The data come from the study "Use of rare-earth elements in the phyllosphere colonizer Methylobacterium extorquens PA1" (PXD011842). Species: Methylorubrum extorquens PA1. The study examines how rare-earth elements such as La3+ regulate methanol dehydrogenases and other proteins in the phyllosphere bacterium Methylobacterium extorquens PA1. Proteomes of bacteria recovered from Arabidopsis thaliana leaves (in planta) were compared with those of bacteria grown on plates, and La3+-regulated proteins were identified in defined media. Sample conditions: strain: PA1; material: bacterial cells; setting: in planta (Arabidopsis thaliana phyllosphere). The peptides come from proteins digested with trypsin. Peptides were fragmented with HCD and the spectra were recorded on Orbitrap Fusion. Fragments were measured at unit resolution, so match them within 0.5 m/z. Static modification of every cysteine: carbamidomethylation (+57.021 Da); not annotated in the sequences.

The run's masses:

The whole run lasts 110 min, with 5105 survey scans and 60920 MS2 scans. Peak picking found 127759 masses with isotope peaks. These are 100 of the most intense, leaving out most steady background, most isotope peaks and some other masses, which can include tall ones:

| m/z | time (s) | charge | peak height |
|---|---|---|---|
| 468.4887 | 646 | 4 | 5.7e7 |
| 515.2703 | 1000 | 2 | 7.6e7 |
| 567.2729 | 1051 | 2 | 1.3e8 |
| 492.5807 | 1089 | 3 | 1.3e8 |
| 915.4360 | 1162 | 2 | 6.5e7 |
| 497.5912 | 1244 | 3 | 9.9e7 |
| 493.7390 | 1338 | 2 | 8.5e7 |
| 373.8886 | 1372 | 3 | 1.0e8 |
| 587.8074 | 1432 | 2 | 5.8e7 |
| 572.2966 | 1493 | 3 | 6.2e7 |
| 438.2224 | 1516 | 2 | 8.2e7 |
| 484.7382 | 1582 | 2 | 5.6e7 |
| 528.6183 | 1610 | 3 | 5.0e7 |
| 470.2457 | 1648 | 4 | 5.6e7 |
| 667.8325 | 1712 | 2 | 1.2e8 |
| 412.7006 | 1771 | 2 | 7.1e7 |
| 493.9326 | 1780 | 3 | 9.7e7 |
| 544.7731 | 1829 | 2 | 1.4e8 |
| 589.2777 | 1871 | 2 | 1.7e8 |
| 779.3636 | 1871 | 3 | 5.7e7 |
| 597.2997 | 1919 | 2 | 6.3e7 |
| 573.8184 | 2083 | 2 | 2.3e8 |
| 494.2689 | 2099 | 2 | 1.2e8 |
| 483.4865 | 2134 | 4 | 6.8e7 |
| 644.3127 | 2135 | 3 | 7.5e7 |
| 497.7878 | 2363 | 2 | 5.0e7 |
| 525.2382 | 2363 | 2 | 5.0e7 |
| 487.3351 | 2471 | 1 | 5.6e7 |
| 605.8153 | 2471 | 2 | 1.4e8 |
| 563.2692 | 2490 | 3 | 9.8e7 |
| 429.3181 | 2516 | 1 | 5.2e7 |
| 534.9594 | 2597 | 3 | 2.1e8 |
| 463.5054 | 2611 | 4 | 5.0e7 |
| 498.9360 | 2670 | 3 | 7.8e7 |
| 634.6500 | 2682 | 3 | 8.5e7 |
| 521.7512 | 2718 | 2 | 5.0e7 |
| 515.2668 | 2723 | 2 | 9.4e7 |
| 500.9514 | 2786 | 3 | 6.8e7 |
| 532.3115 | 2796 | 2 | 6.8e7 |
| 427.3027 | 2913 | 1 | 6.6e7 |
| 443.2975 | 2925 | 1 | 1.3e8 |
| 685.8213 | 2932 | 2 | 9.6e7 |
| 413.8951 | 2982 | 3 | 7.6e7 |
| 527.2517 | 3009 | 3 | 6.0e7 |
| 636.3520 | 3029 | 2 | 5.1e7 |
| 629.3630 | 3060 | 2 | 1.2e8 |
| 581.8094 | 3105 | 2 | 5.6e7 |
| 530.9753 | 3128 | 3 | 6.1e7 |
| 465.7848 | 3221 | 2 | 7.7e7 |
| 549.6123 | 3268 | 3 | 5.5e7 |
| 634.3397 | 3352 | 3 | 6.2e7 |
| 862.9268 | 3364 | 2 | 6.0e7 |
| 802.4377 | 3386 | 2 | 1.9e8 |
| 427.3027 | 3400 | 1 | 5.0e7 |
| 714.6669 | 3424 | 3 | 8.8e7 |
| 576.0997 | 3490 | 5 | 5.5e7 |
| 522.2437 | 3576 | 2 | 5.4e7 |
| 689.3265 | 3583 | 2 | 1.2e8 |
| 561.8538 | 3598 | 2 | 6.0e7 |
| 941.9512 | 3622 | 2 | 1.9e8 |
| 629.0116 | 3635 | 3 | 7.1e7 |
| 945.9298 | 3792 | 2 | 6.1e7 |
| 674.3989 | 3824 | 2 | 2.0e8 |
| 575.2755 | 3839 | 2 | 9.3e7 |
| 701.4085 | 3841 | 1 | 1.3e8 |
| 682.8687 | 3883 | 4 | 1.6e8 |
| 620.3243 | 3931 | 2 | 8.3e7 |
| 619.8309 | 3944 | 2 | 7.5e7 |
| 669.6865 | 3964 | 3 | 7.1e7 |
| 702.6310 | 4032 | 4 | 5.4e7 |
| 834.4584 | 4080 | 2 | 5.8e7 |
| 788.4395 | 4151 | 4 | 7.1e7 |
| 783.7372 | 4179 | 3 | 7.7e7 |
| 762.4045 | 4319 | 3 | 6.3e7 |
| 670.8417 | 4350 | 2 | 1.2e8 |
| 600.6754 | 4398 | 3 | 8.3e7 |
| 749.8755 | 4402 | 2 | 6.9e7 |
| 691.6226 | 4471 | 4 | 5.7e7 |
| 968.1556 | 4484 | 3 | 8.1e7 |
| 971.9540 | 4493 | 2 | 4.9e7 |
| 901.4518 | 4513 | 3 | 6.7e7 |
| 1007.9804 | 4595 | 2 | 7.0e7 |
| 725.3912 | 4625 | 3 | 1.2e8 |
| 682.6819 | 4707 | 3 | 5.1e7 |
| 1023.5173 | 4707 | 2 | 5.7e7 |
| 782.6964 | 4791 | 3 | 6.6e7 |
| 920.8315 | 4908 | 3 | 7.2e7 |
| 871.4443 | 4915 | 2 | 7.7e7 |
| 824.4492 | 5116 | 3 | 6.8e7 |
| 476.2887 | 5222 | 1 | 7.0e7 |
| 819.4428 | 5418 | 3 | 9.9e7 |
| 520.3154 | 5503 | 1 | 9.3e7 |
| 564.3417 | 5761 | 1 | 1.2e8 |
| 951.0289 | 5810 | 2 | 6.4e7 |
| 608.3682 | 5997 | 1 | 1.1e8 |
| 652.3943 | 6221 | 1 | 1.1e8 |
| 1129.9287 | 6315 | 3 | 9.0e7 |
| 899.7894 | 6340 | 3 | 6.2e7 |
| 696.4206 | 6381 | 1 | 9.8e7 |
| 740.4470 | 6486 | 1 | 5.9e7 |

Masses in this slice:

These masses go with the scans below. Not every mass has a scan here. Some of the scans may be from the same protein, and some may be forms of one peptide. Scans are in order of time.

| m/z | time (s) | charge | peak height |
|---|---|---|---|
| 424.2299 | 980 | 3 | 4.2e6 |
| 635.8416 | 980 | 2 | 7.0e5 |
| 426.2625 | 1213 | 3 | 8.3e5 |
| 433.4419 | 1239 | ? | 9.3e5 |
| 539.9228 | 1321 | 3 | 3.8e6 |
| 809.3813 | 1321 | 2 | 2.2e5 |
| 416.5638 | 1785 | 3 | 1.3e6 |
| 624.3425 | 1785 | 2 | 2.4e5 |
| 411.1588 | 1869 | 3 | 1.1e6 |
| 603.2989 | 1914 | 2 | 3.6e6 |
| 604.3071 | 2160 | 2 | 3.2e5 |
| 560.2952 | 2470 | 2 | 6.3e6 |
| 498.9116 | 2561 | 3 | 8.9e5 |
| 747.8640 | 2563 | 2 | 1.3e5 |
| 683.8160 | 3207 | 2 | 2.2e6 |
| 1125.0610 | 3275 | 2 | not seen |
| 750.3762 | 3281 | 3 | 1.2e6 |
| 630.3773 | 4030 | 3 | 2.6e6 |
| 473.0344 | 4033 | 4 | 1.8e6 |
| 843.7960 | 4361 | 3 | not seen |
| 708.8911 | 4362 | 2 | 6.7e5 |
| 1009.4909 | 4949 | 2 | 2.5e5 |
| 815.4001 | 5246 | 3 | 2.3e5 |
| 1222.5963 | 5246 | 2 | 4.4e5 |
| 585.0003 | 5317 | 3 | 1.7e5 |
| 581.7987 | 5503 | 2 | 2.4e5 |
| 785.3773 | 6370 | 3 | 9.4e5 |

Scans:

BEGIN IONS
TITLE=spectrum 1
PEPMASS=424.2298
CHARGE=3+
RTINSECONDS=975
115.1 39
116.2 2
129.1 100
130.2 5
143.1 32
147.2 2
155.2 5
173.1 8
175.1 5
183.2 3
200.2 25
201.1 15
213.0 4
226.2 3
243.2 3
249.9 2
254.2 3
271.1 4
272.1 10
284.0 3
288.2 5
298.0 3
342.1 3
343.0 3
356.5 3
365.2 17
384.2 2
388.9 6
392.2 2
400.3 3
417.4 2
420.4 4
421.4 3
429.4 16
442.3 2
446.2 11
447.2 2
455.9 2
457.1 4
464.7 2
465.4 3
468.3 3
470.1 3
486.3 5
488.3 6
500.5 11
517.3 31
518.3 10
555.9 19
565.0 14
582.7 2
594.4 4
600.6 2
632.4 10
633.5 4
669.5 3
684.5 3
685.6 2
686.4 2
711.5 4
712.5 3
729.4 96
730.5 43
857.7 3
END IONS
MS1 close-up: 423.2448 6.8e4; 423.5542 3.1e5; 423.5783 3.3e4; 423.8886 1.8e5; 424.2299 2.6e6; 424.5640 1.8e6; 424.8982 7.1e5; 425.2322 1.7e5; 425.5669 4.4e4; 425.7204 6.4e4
Annotation: 175.1 = y(1), 288.2 = y(2), 446.2 = y(4), 517.3 = y(5), 632.4 = y(6), 729.4 = y(7), 365.2 = y(7)++, 429.4 = y(8)++, 464.7 = y(9)++, 500.5 = y(10)++, 565.0 = y(11)++, 143.1 = b(2), 272.1 = b(3), 271.1 = y(2)-NH3, 555.9 = y(11)-H2O++, 115.1 = a(2), 447.2 = y(4) 13C, 518.3 = y(5) 13C, 633.5 = y(6) 13C, 730.5 = y(7) 13C
Best candidate: AAEAAKPDAGTLR
Assignment confidence: confident

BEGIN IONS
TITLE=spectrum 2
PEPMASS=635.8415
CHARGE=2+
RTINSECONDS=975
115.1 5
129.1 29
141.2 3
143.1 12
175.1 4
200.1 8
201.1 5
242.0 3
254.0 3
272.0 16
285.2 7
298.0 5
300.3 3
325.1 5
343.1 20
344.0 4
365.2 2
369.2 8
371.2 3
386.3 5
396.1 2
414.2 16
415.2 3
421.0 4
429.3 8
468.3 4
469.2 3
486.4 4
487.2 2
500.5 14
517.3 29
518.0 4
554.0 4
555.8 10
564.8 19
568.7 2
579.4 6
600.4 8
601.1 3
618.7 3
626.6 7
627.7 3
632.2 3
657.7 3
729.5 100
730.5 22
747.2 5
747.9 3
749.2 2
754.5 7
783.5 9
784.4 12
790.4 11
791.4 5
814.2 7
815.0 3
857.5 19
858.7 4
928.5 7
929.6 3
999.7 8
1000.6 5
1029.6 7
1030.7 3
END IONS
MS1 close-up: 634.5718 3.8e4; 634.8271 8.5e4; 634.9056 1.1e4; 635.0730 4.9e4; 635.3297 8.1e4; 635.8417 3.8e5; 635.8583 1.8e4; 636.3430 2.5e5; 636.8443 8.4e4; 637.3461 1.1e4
The same neutral mass as scan 1, at another charge and at about the same time. The peaks in common include scan 1's b(2), y(1), y(5), y(7), y(10)++ and y(11)++.
Annotation: 175.1 = y(1), 517.3 = y(5), 729.5 = y(7), 857.5 = y(8), 928.5 = y(9), 999.7 = y(10), 500.5 = y(10)++, 564.8 = y(11)++, 143.1 = b(2), 343.1 = b(4), 414.2 = b(5), 754.5 = b(8), 371.2 = y(3)-H2O, 555.8 = y(11)-H2O++, 254.0 = b(3)-H2O, 325.1 = b(4)-H2O, 396.1 = b(5)-H2O, 115.1 = a(2), 386.3 = a(5), 272.0 = b(3) or b(6)++, 429.3 = y(4)-NH3 or y(8)++, 415.2 = b(5) 13C, 730.5 = y(7) 13C, 858.7 = y(8) 13C, 929.6 = y(9) 13C, 1000.6 = y(10) 13C
Best candidate: AAEAAKPDAGTLR
Assignment confidence: confident

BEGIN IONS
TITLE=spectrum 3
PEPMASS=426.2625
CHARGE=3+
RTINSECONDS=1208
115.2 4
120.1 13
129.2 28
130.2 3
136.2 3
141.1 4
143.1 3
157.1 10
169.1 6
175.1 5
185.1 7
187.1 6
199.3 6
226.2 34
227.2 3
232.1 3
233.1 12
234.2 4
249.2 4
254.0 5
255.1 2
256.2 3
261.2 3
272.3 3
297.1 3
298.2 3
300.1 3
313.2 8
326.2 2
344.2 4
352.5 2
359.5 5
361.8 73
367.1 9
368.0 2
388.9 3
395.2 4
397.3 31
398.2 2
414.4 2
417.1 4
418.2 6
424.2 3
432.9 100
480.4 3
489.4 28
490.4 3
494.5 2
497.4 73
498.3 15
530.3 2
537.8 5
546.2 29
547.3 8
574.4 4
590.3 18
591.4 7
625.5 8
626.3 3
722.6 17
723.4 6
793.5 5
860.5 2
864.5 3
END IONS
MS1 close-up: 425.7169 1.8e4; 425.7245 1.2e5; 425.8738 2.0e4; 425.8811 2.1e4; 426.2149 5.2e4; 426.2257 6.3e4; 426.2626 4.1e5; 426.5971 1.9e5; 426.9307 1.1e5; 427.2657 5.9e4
Annotation: 175.1 = y(1), 497.4 = y(4), 625.5 = y(5), 313.2 = y(5)++, 722.6 = y(6), 361.8 = y(6)++, 793.5 = y(7), 397.3 = y(7)++, 864.5 = y(8), 432.9 = y(8)++, 489.4 = y(9)++, 546.2 = y(10)++, 574.4 = y(11)++, 187.1 = b(2), 300.1 = b(3), 157.1 = y(1)-H2O, 169.1 = b(2)-H2O, 498.3 = y(4) 13C, 723.4 = y(6) 13C
Best candidate: EGLIAAPKPKPR
Assignment confidence: confident

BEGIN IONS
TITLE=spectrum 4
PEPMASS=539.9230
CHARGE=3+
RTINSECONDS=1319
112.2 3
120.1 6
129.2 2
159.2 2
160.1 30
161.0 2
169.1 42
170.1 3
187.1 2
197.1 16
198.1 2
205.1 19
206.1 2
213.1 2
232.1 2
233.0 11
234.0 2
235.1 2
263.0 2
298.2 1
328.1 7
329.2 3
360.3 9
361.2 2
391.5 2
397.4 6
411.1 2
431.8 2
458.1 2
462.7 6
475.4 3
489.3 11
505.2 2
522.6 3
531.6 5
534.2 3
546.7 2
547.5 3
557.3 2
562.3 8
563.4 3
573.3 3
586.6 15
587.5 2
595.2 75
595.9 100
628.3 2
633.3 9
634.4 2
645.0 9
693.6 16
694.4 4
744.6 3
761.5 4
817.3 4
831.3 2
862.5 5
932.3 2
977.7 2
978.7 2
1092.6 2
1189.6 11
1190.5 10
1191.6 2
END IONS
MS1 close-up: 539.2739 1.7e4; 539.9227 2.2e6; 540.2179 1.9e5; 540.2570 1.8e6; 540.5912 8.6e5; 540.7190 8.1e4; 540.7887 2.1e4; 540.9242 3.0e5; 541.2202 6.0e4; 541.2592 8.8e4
Annotation: 360.3 = y(3), 475.4 = y(4), 562.3 = y(5), 633.3 = y(6), 761.5 = y(7), 862.5 = y(8), 489.3 = y(9)++, 1092.6 = y(10), 1189.6 = y(11), 595.2 = y(11)++, 397.4 = y(11)+++, 645.0 = y(12)++, 693.6 = y(13)++, 462.7 = y(13)+++, 233.0 = b(2), 586.6 = y(11)-H2O++, 205.1 = a(2), 361.2 = y(3) 13C, 634.4 = y(6) 13C, 1190.5 = y(11) 13C
Best candidate: MTPVPDDTQASDGRK
Assignment confidence: confident

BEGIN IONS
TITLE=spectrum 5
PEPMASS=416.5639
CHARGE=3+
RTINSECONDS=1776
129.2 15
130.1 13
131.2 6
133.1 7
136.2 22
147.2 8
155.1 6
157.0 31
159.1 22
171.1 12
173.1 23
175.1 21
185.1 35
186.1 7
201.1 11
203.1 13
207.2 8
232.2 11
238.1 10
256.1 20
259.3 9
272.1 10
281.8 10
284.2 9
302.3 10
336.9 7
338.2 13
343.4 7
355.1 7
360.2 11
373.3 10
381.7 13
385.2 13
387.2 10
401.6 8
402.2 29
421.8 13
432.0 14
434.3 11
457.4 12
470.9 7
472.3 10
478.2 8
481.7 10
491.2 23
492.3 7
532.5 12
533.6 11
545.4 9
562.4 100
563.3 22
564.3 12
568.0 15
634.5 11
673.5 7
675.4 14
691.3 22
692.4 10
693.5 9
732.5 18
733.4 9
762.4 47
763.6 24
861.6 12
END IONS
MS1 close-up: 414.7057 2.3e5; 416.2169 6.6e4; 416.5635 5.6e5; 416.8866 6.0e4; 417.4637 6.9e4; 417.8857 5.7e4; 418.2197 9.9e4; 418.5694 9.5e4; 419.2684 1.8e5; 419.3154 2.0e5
Annotation: 147.2 = y(1), 360.2 = y(3), 491.2 = y(4), 562.4 = y(5), 691.3 = y(6), 762.4 = y(7), 381.7 = y(7)++, 481.7 = y(9)++, 532.5 = y(10)++, 355.1 = y(10)+++, 568.0 = y(11)++, 185.1 = b(2), 387.2 = b(4), 157.0 = a(2), 492.3 = y(4) 13C, 563.3 = y(5) 13C, 692.4 = y(6) 13C, 763.6 = y(7) 13C
Best candidate: IATTVAEAMGRK
Assignment confidence: confident

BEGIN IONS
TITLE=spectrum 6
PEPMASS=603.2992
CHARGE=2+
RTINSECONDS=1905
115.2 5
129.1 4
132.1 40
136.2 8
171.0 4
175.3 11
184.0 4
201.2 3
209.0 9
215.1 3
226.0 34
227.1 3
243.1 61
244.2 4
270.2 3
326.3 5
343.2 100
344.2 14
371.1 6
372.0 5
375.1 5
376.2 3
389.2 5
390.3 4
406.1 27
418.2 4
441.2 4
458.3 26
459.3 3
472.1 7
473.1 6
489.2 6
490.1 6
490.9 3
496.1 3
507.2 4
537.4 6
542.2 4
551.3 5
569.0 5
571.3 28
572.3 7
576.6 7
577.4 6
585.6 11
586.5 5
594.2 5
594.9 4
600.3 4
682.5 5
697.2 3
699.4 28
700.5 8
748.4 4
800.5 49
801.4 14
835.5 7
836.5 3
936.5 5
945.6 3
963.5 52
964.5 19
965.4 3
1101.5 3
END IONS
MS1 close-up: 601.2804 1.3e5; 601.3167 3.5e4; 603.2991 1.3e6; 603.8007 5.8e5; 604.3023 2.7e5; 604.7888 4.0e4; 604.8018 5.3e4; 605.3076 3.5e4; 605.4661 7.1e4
Annotation: 175.3 = y(1), 343.2 = y(3), 458.3 = y(4), 571.3 = y(5), 699.4 = y(6), 800.5 = y(7), 963.5 = y(8), 243.1 = b(2), 406.1 = b(3), 507.2 = b(4), 748.4 = b(6), 326.3 = y(3)-NH3, 441.2 = y(4)-NH3, 945.6 = y(8)-H2O, 226.0 = b(2)-NH3, 389.2 = b(3)-NH3, 489.2 = b(4)-H2O, 215.1 = a(2), 136.2 = immonium Y, 459.3 = y(4) 13C, 572.3 = y(5) 13C, 700.5 = y(6) 13C, 801.4 = y(7) 13C, 964.5 = y(8) 13C
Best candidate: NQYTQIDPAR
Assignment confidence: confident

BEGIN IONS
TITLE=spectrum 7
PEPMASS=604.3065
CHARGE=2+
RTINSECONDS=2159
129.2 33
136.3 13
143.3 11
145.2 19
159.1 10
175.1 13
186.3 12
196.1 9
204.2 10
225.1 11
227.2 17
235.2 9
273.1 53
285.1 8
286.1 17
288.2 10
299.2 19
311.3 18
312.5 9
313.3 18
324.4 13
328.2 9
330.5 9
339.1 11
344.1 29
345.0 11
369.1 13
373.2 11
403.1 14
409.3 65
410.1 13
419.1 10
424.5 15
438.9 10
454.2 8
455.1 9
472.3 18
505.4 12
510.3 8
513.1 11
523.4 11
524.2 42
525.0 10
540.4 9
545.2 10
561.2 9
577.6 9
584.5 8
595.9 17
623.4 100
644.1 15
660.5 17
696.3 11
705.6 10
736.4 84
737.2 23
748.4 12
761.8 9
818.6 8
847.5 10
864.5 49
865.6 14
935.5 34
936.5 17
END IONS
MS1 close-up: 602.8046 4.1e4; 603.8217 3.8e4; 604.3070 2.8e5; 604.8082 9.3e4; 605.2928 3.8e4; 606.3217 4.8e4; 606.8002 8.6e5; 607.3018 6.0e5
Annotation: 175.1 = y(1), 409.3 = y(3), 524.2 = y(4), 623.4 = y(5), 736.4 = y(6), 864.5 = y(7), 935.5 = y(8), 145.2 = b(2), 273.1 = b(3), 344.1 = b(4), 472.3 = b(5), 454.2 = b(5)-H2O, 410.1 = y(3) 13C, 525.0 = y(4) 13C, 737.2 = y(6) 13C, 865.6 = y(7) 13C, 936.5 = y(8) 13C
Best candidate: SGQAQIVDYAR
Assignment confidence: confident

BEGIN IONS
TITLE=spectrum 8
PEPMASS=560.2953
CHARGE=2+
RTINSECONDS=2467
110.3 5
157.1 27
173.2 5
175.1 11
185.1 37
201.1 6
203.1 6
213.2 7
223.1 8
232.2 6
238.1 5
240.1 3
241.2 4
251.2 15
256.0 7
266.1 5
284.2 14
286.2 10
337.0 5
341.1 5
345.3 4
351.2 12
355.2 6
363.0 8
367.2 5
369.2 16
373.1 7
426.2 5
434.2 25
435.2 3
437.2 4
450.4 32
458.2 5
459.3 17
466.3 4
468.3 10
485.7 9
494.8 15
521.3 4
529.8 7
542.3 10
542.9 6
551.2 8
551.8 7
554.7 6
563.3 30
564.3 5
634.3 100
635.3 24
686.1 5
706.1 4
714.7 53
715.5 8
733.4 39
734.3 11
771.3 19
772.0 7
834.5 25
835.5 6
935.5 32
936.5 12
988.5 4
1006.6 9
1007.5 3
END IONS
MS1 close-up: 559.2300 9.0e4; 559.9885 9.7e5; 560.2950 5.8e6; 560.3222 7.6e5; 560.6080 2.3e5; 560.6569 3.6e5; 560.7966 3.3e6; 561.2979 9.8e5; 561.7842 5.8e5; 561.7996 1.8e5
Against scan 5, this peptide measures about 128.09 Da lighter. Recurring here: scan 5's b(2). Shifted by that mass: scan 5's y(3) to 232.2 (y(2) here), y(4) to 363.0 (y(3) here), y(5) to 434.2 (y(4) here), y(6) to 563.3 (y(5) here), y(7) to 634.3 (y(6) here).
Annotation: 175.1 = y(1), 232.2 = y(2), 363.0 = y(3), 434.2 = y(4), 563.3 = y(5), 634.3 = y(6), 733.4 = y(7), 367.2 = y(7)++, 834.5 = y(8), 935.5 = y(9), 1006.6 = y(10), 185.1 = b(2), 286.2 = b(3), 345.3 = y(3)-H2O, 459.3 = y(9)-H2O++, 988.5 = y(10)-H2O, 494.8 = y(10)-H2O++, 369.2 = b(4)-H2O, 157.1 = y(1)-H2O or a(2), 468.3 = b(5)-H2O or y(9)++, 435.2 = y(4) 13C, 564.3 = y(5) 13C, 635.3 = y(6) 13C, 734.3 = y(7) 13C, 835.5 = y(8) 13C, 936.5 = y(9) 13C, 1007.5 = y(10) 13C
Best candidate: IATTVAEAMGR
Assignment confidence: confident

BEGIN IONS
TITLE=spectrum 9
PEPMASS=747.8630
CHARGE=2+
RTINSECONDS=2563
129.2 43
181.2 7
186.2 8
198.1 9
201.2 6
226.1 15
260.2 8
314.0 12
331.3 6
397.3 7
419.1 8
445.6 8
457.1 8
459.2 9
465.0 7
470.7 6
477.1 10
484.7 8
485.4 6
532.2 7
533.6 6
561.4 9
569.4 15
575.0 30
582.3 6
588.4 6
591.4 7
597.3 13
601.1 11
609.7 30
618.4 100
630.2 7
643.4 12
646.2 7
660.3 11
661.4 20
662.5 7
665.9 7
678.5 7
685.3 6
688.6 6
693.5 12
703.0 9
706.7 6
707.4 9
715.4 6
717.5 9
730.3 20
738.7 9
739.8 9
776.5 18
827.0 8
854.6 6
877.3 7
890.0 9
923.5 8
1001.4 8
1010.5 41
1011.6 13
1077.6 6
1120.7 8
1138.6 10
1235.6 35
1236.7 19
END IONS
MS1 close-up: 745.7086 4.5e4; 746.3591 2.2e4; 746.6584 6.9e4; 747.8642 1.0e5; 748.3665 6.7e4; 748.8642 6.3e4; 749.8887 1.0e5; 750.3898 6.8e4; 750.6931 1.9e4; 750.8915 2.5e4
Annotation: 331.3 = y(3), 661.4 = y(6), 776.5 = y(7), 923.5 = y(8), 1010.5 = y(9), 1138.6 = y(10), 1235.6 = y(11), 618.4 = y(11)++, 260.2 = b(2), 485.4 = b(4), 643.4 = y(6)-H2O, 662.5 = y(6) 13C, 1011.6 = y(9) 13C, 1236.7 = y(11) 13C
Best candidate: KMPQSFDQAMGVR
Assignment confidence: confident

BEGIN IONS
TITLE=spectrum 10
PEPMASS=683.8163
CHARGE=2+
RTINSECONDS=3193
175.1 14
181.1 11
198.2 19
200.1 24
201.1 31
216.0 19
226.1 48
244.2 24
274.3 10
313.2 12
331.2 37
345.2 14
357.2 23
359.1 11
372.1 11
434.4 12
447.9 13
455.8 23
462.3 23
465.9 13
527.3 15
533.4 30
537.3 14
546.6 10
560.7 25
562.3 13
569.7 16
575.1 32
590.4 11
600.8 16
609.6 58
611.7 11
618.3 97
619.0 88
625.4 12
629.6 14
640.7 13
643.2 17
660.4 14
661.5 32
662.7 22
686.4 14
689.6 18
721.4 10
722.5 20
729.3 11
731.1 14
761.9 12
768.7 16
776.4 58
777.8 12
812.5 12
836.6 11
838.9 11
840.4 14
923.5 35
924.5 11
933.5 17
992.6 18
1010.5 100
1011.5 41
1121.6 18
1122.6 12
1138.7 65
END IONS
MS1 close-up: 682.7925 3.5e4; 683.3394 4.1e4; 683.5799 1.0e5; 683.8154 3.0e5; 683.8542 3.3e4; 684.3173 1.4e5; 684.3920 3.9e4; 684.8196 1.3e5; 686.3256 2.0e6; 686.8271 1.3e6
Relative to scan 9, the neutral mass is about 128.09 Da lighter. Recurring here: that scan's y(3), y(6), y(7), y(8), y(9), y(10) and y(11)++. Moved by the same mass: scan 9's b(4) to 357.2 (b(3) here).
Annotation: 175.1 = y(1), 274.3 = y(2), 331.2 = y(3), 462.3 = y(4), 533.4 = y(5), 661.5 = y(6), 776.4 = y(7), 923.5 = y(8), 1010.5 = y(9), 1138.7 = y(10), 618.3 = y(11)++, 357.2 = b(3), 313.2 = y(3)-H2O, 1121.6 = y(10)-NH3, 201.1 = a(2), 924.5 = y(8) 13C, 1011.5 = y(9) 13C, 1122.6 = y(10)-NH3 13C
Best candidate: MPQSFDQAMGVR
Assignment confidence: confident

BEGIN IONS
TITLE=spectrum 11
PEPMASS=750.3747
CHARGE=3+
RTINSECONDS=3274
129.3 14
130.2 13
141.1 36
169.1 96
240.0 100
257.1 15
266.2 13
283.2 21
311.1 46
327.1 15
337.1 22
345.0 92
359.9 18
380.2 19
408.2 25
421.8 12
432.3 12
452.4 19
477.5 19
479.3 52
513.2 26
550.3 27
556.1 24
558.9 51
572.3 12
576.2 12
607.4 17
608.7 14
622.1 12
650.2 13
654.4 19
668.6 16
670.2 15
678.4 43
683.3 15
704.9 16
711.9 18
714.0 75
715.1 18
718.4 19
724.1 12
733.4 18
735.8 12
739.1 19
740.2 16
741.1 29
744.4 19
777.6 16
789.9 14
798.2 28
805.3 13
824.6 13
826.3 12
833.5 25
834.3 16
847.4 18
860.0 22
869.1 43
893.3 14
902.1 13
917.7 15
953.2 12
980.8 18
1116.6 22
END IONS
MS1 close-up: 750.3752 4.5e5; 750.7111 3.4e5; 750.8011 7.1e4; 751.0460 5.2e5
Annotation: 345.0 = y(4), 513.2 = y(6), 311.1 = b(3), 1116.6 = b(10), 558.9 = b(10)++, 607.4 = b(11)++, 678.4 = b(13)++, 714.0 = b(14)++, 798.2 = b(16)++, 833.5 = b(17)++, 869.1 = b(18)++, 917.7 = b(19)++, 953.2 = b(20)++, 327.1 = y(4)-H2O, 805.3 = y(10)-H2O, 704.9 = b(14)-H2O++, 824.6 = b(17)-H2O++, 283.2 = a(3), 744.4 = prec-H2O+++
Best candidate: RPGMPSFSQQPAAAPAAAPAPAAS
Assignment confidence: fairly confident

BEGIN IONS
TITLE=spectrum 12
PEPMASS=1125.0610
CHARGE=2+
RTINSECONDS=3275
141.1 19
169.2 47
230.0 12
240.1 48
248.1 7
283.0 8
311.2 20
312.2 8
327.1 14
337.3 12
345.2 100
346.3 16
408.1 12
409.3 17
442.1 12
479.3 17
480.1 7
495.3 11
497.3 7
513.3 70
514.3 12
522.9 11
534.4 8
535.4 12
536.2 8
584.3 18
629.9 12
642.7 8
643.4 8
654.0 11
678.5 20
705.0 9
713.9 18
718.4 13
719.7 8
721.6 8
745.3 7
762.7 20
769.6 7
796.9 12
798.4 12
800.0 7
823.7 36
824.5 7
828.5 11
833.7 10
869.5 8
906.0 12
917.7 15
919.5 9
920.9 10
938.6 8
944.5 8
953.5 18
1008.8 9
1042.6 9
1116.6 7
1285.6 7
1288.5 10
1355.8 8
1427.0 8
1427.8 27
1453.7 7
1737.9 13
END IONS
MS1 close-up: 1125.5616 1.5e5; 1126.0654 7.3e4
Same neutral mass as scan 11, at another charge and at about the same time. The peaks in common include scan 11's b(3), b(13)++, b(14)++, b(17)++, b(19)++, y(4) and y(6).
Annotation: 248.1 = y(3), 345.2 = y(4), 513.3 = y(6), 584.3 = y(7), 311.2 = b(3), 442.1 = b(4), 1355.8 = b(13), 678.5 = b(13)++, 713.9 = b(14)++, 762.7 = b(15)++, 833.7 = b(17)++, 917.7 = b(19)++, 327.1 = y(4)-H2O, 495.3 = y(6)-H2O, 745.3 = a(7), 514.3 = y(6) 13C
Best candidate: RPGMPSFSQQPAAAPAAAPAPAAS
Assignment confidence: confident

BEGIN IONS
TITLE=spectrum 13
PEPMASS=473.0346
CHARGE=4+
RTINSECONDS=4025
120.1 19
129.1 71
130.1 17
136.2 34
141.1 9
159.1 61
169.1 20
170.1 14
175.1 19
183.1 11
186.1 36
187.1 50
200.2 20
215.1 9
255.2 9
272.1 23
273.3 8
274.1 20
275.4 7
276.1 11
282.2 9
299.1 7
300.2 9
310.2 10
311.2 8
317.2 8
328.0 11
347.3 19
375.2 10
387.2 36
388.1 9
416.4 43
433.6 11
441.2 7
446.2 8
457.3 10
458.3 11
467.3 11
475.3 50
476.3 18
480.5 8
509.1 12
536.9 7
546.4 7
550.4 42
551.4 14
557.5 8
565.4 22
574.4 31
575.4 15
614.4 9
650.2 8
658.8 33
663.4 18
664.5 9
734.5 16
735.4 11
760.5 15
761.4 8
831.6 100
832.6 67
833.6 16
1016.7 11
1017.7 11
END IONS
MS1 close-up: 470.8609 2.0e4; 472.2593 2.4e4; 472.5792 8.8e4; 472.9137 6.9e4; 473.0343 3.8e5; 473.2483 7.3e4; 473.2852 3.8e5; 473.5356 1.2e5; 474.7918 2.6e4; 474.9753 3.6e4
Annotation: 175.1 = y(1), 274.1 = y(2), 387.2 = y(3), 550.4 = y(4), 663.4 = y(5), 734.5 = y(6), 831.6 = y(7), 416.4 = y(7)++, 480.5 = y(8)++, 1016.7 = y(9), 509.1 = y(9)++, 565.4 = y(10)++, 658.8 = y(11)++, 200.2 = b(2), 475.3 = b(4), 574.4 = b(5), 760.5 = b(6), 183.1 = b(2)-NH3, 310.2 = b(3)-H2O, 458.3 = b(4)-NH3, 300.2 = a(3), 546.4 = a(5), 120.1 = immonium F, 136.2 = immonium Y, 159.1 = immonium W, 388.1 = y(3) 13C, 476.3 = b(4) 13C, 551.4 = y(4) 13C, 575.4 = b(5) 13C, 664.5 = y(5) 13C, 761.4 = b(6) 13C, 832.6 = y(7) 13C
Best candidate: KAQFVWLGKPAIYLVR
Assignment confidence: confident

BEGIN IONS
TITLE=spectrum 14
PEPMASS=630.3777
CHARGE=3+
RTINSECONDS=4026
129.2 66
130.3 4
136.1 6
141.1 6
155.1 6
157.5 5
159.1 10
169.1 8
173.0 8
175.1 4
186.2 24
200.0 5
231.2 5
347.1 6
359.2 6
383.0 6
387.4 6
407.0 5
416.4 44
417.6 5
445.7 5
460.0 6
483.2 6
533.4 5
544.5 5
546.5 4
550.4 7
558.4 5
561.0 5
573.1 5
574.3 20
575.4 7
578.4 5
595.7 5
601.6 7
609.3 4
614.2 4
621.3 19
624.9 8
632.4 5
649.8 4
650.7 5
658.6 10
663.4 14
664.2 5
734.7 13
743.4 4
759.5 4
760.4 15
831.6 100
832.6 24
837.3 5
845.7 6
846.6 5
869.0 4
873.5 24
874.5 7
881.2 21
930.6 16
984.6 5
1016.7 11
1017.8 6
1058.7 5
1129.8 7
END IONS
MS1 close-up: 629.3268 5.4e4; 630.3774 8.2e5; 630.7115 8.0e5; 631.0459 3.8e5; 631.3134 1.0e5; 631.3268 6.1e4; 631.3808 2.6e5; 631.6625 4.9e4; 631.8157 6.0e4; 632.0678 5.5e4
Same neutral mass as scan 13, at another charge and at about the same time. The peaks in common include scan 13's y(3), y(4), y(5), y(6), y(7), y(7)++, y(9) and y(11)++.
Annotation: 175.1 = y(1), 387.4 = y(3), 550.4 = y(4), 663.4 = y(5), 734.7 = y(6), 831.6 = y(7), 416.4 = y(7)++, 1016.7 = y(9), 1129.8 = y(10), 658.6 = y(11)++, 881.2 = y(15)++, 574.3 = b(5), 760.4 = b(6), 873.5 = b(7), 930.6 = b(8), 1058.7 = b(9), 578.4 = b(10)++, 136.1 = immonium Y, 159.1 = immonium W, 575.4 = b(5) 13C, 664.2 = y(5) 13C, 832.6 = y(7) 13C, 874.5 = b(7) 13C, 1017.8 = y(9) 13C
Best candidate: KAQFVWLGKPAIYLVR
Assignment confidence: confident

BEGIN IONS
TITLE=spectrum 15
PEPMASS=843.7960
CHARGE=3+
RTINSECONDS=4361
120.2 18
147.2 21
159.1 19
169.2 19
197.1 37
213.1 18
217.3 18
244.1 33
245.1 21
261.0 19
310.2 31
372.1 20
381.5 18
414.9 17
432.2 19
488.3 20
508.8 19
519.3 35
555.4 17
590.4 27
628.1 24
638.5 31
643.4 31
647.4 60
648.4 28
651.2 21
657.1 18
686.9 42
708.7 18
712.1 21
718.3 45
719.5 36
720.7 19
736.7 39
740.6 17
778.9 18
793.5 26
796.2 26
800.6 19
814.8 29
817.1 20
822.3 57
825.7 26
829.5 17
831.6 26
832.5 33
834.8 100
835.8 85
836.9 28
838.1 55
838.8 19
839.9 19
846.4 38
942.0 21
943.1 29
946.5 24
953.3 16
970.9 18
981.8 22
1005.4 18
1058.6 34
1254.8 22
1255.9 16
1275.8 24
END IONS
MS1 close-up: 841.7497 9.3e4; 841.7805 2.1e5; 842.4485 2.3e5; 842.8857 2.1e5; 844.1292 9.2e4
Annotation: 432.2 = y(4), 519.3 = y(5), 590.4 = y(6), 647.4 = y(7), 718.3 = y(8), 846.4 = y(9), 1058.6 = y(11), 1254.8 = y(13), 628.1 = y(13)++, 1275.8 = b(12), 638.5 = b(12)++, 686.9 = b(13)++, 736.7 = b(14)++, 942.0 = b(18)++, 970.9 = b(19)++, 712.1 = y(14)-H2O++, 740.6 = y(15)-H2O++, 838.1 = prec-H2O+++, 159.1 = immonium W, 648.4 = y(7) 13C, 1255.9 = y(13) 13C
Best candidate: GPLNVARPVQGWPVIVQAGASEAGR
Assignment confidence: fairly confident

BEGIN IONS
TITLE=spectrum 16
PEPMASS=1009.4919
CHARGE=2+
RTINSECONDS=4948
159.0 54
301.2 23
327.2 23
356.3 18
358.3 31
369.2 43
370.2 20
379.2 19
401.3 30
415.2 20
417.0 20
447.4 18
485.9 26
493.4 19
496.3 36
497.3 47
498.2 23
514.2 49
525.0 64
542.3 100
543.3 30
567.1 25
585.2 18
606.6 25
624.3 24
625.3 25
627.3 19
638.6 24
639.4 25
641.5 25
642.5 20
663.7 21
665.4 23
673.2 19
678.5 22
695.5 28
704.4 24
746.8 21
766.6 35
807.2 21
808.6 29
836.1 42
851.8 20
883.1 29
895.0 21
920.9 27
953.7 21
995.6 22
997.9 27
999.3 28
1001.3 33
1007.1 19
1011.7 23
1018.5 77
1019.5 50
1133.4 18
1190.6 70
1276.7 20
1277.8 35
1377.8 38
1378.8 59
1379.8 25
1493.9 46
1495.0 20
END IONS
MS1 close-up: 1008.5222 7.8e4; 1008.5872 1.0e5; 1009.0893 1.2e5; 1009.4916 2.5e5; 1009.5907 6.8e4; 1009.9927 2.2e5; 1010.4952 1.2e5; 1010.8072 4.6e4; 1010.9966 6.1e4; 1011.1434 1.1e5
Annotation: 379.2 = y(3), 493.4 = y(4), 606.6 = y(5), 1018.5 = y(9), 567.1 = y(10)++, 1276.7 = y(12), 1377.8 = y(13), 542.3 = b(5), 641.5 = b(6), 624.3 = b(6)-NH3, 401.3 = a(4), 159.0 = immonium W, 543.3 = b(5) 13C, 1019.5 = y(9) 13C
Best candidate: AGWNLVTSGNPDEALNFGR
Assignment confidence: fairly confident

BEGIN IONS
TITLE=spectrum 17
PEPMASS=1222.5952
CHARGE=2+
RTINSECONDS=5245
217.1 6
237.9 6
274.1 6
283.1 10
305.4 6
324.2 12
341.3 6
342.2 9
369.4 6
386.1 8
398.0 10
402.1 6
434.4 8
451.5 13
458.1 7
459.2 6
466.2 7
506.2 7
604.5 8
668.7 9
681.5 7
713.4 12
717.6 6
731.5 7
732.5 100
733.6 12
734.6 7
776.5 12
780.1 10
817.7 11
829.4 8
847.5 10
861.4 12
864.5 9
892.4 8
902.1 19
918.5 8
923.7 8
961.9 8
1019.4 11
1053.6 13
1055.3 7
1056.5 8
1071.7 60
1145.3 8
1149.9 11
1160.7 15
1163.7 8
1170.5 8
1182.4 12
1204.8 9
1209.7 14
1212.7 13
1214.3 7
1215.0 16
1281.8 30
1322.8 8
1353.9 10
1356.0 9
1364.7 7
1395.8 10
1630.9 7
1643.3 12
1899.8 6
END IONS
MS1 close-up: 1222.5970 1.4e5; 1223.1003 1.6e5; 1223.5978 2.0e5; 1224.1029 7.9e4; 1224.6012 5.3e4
Annotation: 305.4 = y(3), 506.2 = y(5), 732.5 = y(7), 1071.7 = y(10), 1281.8 = y(12), 864.5 = b(9), 1163.7 = b(12), 1053.6 = y(10)-H2O, 369.4 = b(4)-H2O, 731.5 = b(8)-H2O, 847.5 = b(9)-NH3, 733.6 = y(7) 13C
Best candidate: LGTDASGFDLDAPLPEIPESNASK
Assignment confidence: fairly confident

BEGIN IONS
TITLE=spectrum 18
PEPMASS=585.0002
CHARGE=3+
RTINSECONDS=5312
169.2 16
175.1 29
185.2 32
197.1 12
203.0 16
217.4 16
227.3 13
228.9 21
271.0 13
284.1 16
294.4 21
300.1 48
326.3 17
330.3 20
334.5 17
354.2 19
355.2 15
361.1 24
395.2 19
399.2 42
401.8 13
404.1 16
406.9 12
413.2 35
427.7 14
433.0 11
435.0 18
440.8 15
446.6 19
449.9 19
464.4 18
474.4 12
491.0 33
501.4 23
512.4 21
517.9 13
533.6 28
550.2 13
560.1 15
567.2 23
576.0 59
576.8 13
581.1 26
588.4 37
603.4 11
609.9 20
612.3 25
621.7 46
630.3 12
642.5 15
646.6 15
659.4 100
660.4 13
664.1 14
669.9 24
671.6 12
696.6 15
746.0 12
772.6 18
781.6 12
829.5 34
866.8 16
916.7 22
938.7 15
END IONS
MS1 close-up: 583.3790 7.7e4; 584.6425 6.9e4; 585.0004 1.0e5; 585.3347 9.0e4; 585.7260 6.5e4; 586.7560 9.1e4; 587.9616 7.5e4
Annotation: 175.1 = y(1), 361.1 = y(3), 474.4 = y(4), 588.4 = y(5), 659.4 = y(6), 772.6 = y(7), 829.5 = y(8), 621.7 = y(12)++, 300.1 = b(3), 413.2 = b(4), 512.4 = b(5), 491.0 = b(10)++, 395.2 = b(4)-H2O, 660.4 = y(6) 13C
Best candidate: LDALVPVESGLANLSVR
Assignment confidence: confident

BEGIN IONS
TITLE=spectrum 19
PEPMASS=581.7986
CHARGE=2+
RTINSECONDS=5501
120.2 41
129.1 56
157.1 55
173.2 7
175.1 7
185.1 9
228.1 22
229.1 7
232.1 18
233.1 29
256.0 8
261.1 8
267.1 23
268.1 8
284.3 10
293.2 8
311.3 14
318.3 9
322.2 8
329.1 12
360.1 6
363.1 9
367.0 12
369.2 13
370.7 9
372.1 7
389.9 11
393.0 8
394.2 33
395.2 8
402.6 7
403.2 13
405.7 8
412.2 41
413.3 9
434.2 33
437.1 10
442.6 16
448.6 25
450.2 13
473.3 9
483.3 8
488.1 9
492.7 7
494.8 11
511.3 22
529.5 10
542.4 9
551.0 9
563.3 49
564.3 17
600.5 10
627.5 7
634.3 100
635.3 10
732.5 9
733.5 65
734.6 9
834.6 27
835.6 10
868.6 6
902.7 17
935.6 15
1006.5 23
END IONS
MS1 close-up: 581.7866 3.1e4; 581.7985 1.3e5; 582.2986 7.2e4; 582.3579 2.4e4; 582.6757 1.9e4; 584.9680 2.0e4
Compared with scan 8, this peptide measures about 43.01 Da heavier. The peaks in common include scan 8's y(2), y(3), y(4), y(5), y(6), y(7), y(8) and y(10). Moved by the same mass: that scan's b(2) to 228.1, b(3) to 329.1.
Annotation: 175.1 = y(1), 232.1 = y(2), 363.1 = y(3), 434.2 = y(4), 563.3 = y(5), 634.3 = y(6), 733.5 = y(7), 834.6 = y(8), 1006.5 = y(10), 157.1 = b(1), 228.1 = b(2), 329.1 = b(3), 600.5 = b(6), 311.3 = b(3)-H2O, 412.2 = b(4)-H2O, 511.3 = b(5)-H2O, 129.1 = a(1), 413.3 = b(4)-H2O 13C, 564.3 = y(5) 13C, 635.3 = y(6) 13C, 734.6 = y(7) 13C, 835.6 = y(8) 13C
Best candidate: [Carbamyl]-IATTVAEAMGR
Assignment confidence: fairly confident

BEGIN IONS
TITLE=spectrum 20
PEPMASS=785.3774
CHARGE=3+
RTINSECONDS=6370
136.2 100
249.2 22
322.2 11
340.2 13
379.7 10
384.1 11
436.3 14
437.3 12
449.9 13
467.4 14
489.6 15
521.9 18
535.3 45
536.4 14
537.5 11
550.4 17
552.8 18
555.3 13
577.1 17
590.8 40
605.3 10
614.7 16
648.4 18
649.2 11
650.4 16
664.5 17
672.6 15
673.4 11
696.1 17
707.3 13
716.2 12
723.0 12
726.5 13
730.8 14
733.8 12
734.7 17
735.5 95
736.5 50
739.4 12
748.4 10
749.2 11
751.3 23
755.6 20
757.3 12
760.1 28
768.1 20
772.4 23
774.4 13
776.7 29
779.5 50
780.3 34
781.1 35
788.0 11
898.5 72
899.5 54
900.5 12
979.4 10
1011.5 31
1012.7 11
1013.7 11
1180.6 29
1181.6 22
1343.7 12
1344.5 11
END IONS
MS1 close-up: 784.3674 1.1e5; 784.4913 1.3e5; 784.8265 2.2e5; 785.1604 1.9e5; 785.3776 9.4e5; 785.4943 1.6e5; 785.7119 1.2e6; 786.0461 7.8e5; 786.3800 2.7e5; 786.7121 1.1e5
Annotation: 322.2 = y(2), 436.3 = y(3), 535.3 = y(4), 648.4 = y(5), 735.5 = y(6), 898.5 = y(7), 449.9 = y(7)++, 1011.5 = y(8), 605.3 = b(5), 555.3 = b(9)++, 1180.6 = b(10), 590.8 = b(10)++, 1343.7 = b(11), 672.6 = b(11)++, 779.5 = prec-H2O+++, 136.2 = immonium Y, 536.4 = y(4) 13C, 736.5 = y(6) 13C, 1012.7 = y(8) 13C, 1181.6 = b(10) 13C, 1344.5 = b(11) 13C
Best candidate: DIGRYEEDMAYLYSLVNFR
Assignment confidence: confident

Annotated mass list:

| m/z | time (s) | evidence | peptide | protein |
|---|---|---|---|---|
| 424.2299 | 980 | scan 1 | AAEAAKPDAGTLR | mxaJ |
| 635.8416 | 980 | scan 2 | AAEAAKPDAGTLR | mxaJ |
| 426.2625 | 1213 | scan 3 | EGLIAAPKPKPR | rpsU |
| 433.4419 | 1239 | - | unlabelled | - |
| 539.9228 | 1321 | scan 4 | MTPVPDDTQASDGRK | mxaJ |
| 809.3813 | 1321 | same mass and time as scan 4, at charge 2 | MTPVPDDTQASDGRK | mxaJ |
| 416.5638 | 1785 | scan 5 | IATTVAEAMGRK | mxaJ |
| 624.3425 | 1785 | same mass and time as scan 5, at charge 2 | IATTVAEAMGRK | mxaJ |
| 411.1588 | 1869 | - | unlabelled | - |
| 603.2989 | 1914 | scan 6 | NQYTQIDPAR | mxaJ |
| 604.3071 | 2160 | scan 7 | SGQAQIVDYAR | LLM class flavin-dependent oxidoreductase (A0AAX3W9R9) |
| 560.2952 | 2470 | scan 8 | IATTVAEAMGR | mxaJ |
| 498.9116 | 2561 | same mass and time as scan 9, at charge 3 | KMPQSFDQAMGVR | mxaJ |
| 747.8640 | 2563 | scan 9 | KMPQSFDQAMGVR | mxaJ |
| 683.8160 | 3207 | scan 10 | MPQSFDQAMGVR | mxaJ |
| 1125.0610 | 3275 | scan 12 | RPGMPSFSQQPAAAPAAAPAPAAS | rpsU |
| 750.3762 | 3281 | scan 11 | RPGMPSFSQQPAAAPAAAPAPAAS | rpsU |
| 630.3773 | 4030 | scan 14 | KAQFVWLGKPAIYLVR | mxaJ |
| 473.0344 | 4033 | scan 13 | KAQFVWLGKPAIYLVR | mxaJ |
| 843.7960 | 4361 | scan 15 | GPLNVARPVQGWPVIVQAGASEAGR | LLM class flavin-dependent oxidoreductase (A0AAX3W9R9) |
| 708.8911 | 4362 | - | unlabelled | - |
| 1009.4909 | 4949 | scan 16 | AGWNLVTSGNPDEALNFGR | LLM class flavin-dependent oxidoreductase (A0AAX3W9R9) |
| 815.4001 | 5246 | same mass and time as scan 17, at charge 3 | LGTDASGFDLDAPLPEIPESNASK | LLM class flavin-dependent oxidoreductase (A0AAX3W9R9) |
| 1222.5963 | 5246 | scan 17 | LGTDASGFDLDAPLPEIPESNASK | LLM class flavin-dependent oxidoreductase (A0AAX3W9R9) |
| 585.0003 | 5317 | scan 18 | LDALVPVESGLANLSVR | LLM class flavin-dependent oxidoreductase (A0AAX3W9R9) |
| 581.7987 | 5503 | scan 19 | [Carbamyl]-IATTVAEAMGR | mxaJ |
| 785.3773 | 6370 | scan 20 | DIGRYEEDMAYLYSLVNFR | mxaJ |

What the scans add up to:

- Scans 1, 2, 4, 5, 6, 8, 9, 10, 13, 14, 19 and 20: 9 peptides of Methanol oxidation protein MxaJ (mxaJ, A0A2N9AKP6, Methylorubrum extorquens). These scans cover residues 42-54, 75-101, 173-191, 195-204 and 237-263 of its 300 residues.
- Scans 3, 11 and 12: 2 peptides of Small ribosomal subunit protein bS21 (rpsU, A0A2N9ALY4, Methylorubrum extorquens). These scans cover residues 68-79 and 85-108 of its 108 residues.
- Scans 7, 15, 16, 17 and 18: 5 peptides of LLM class flavin-dependent oxidoreductase (KEC54_17265, A0AAX3W9R9, Methylorubrum extorquens). These scans cover residues 127-145, 206-230 and 295-346 of its 444 residues.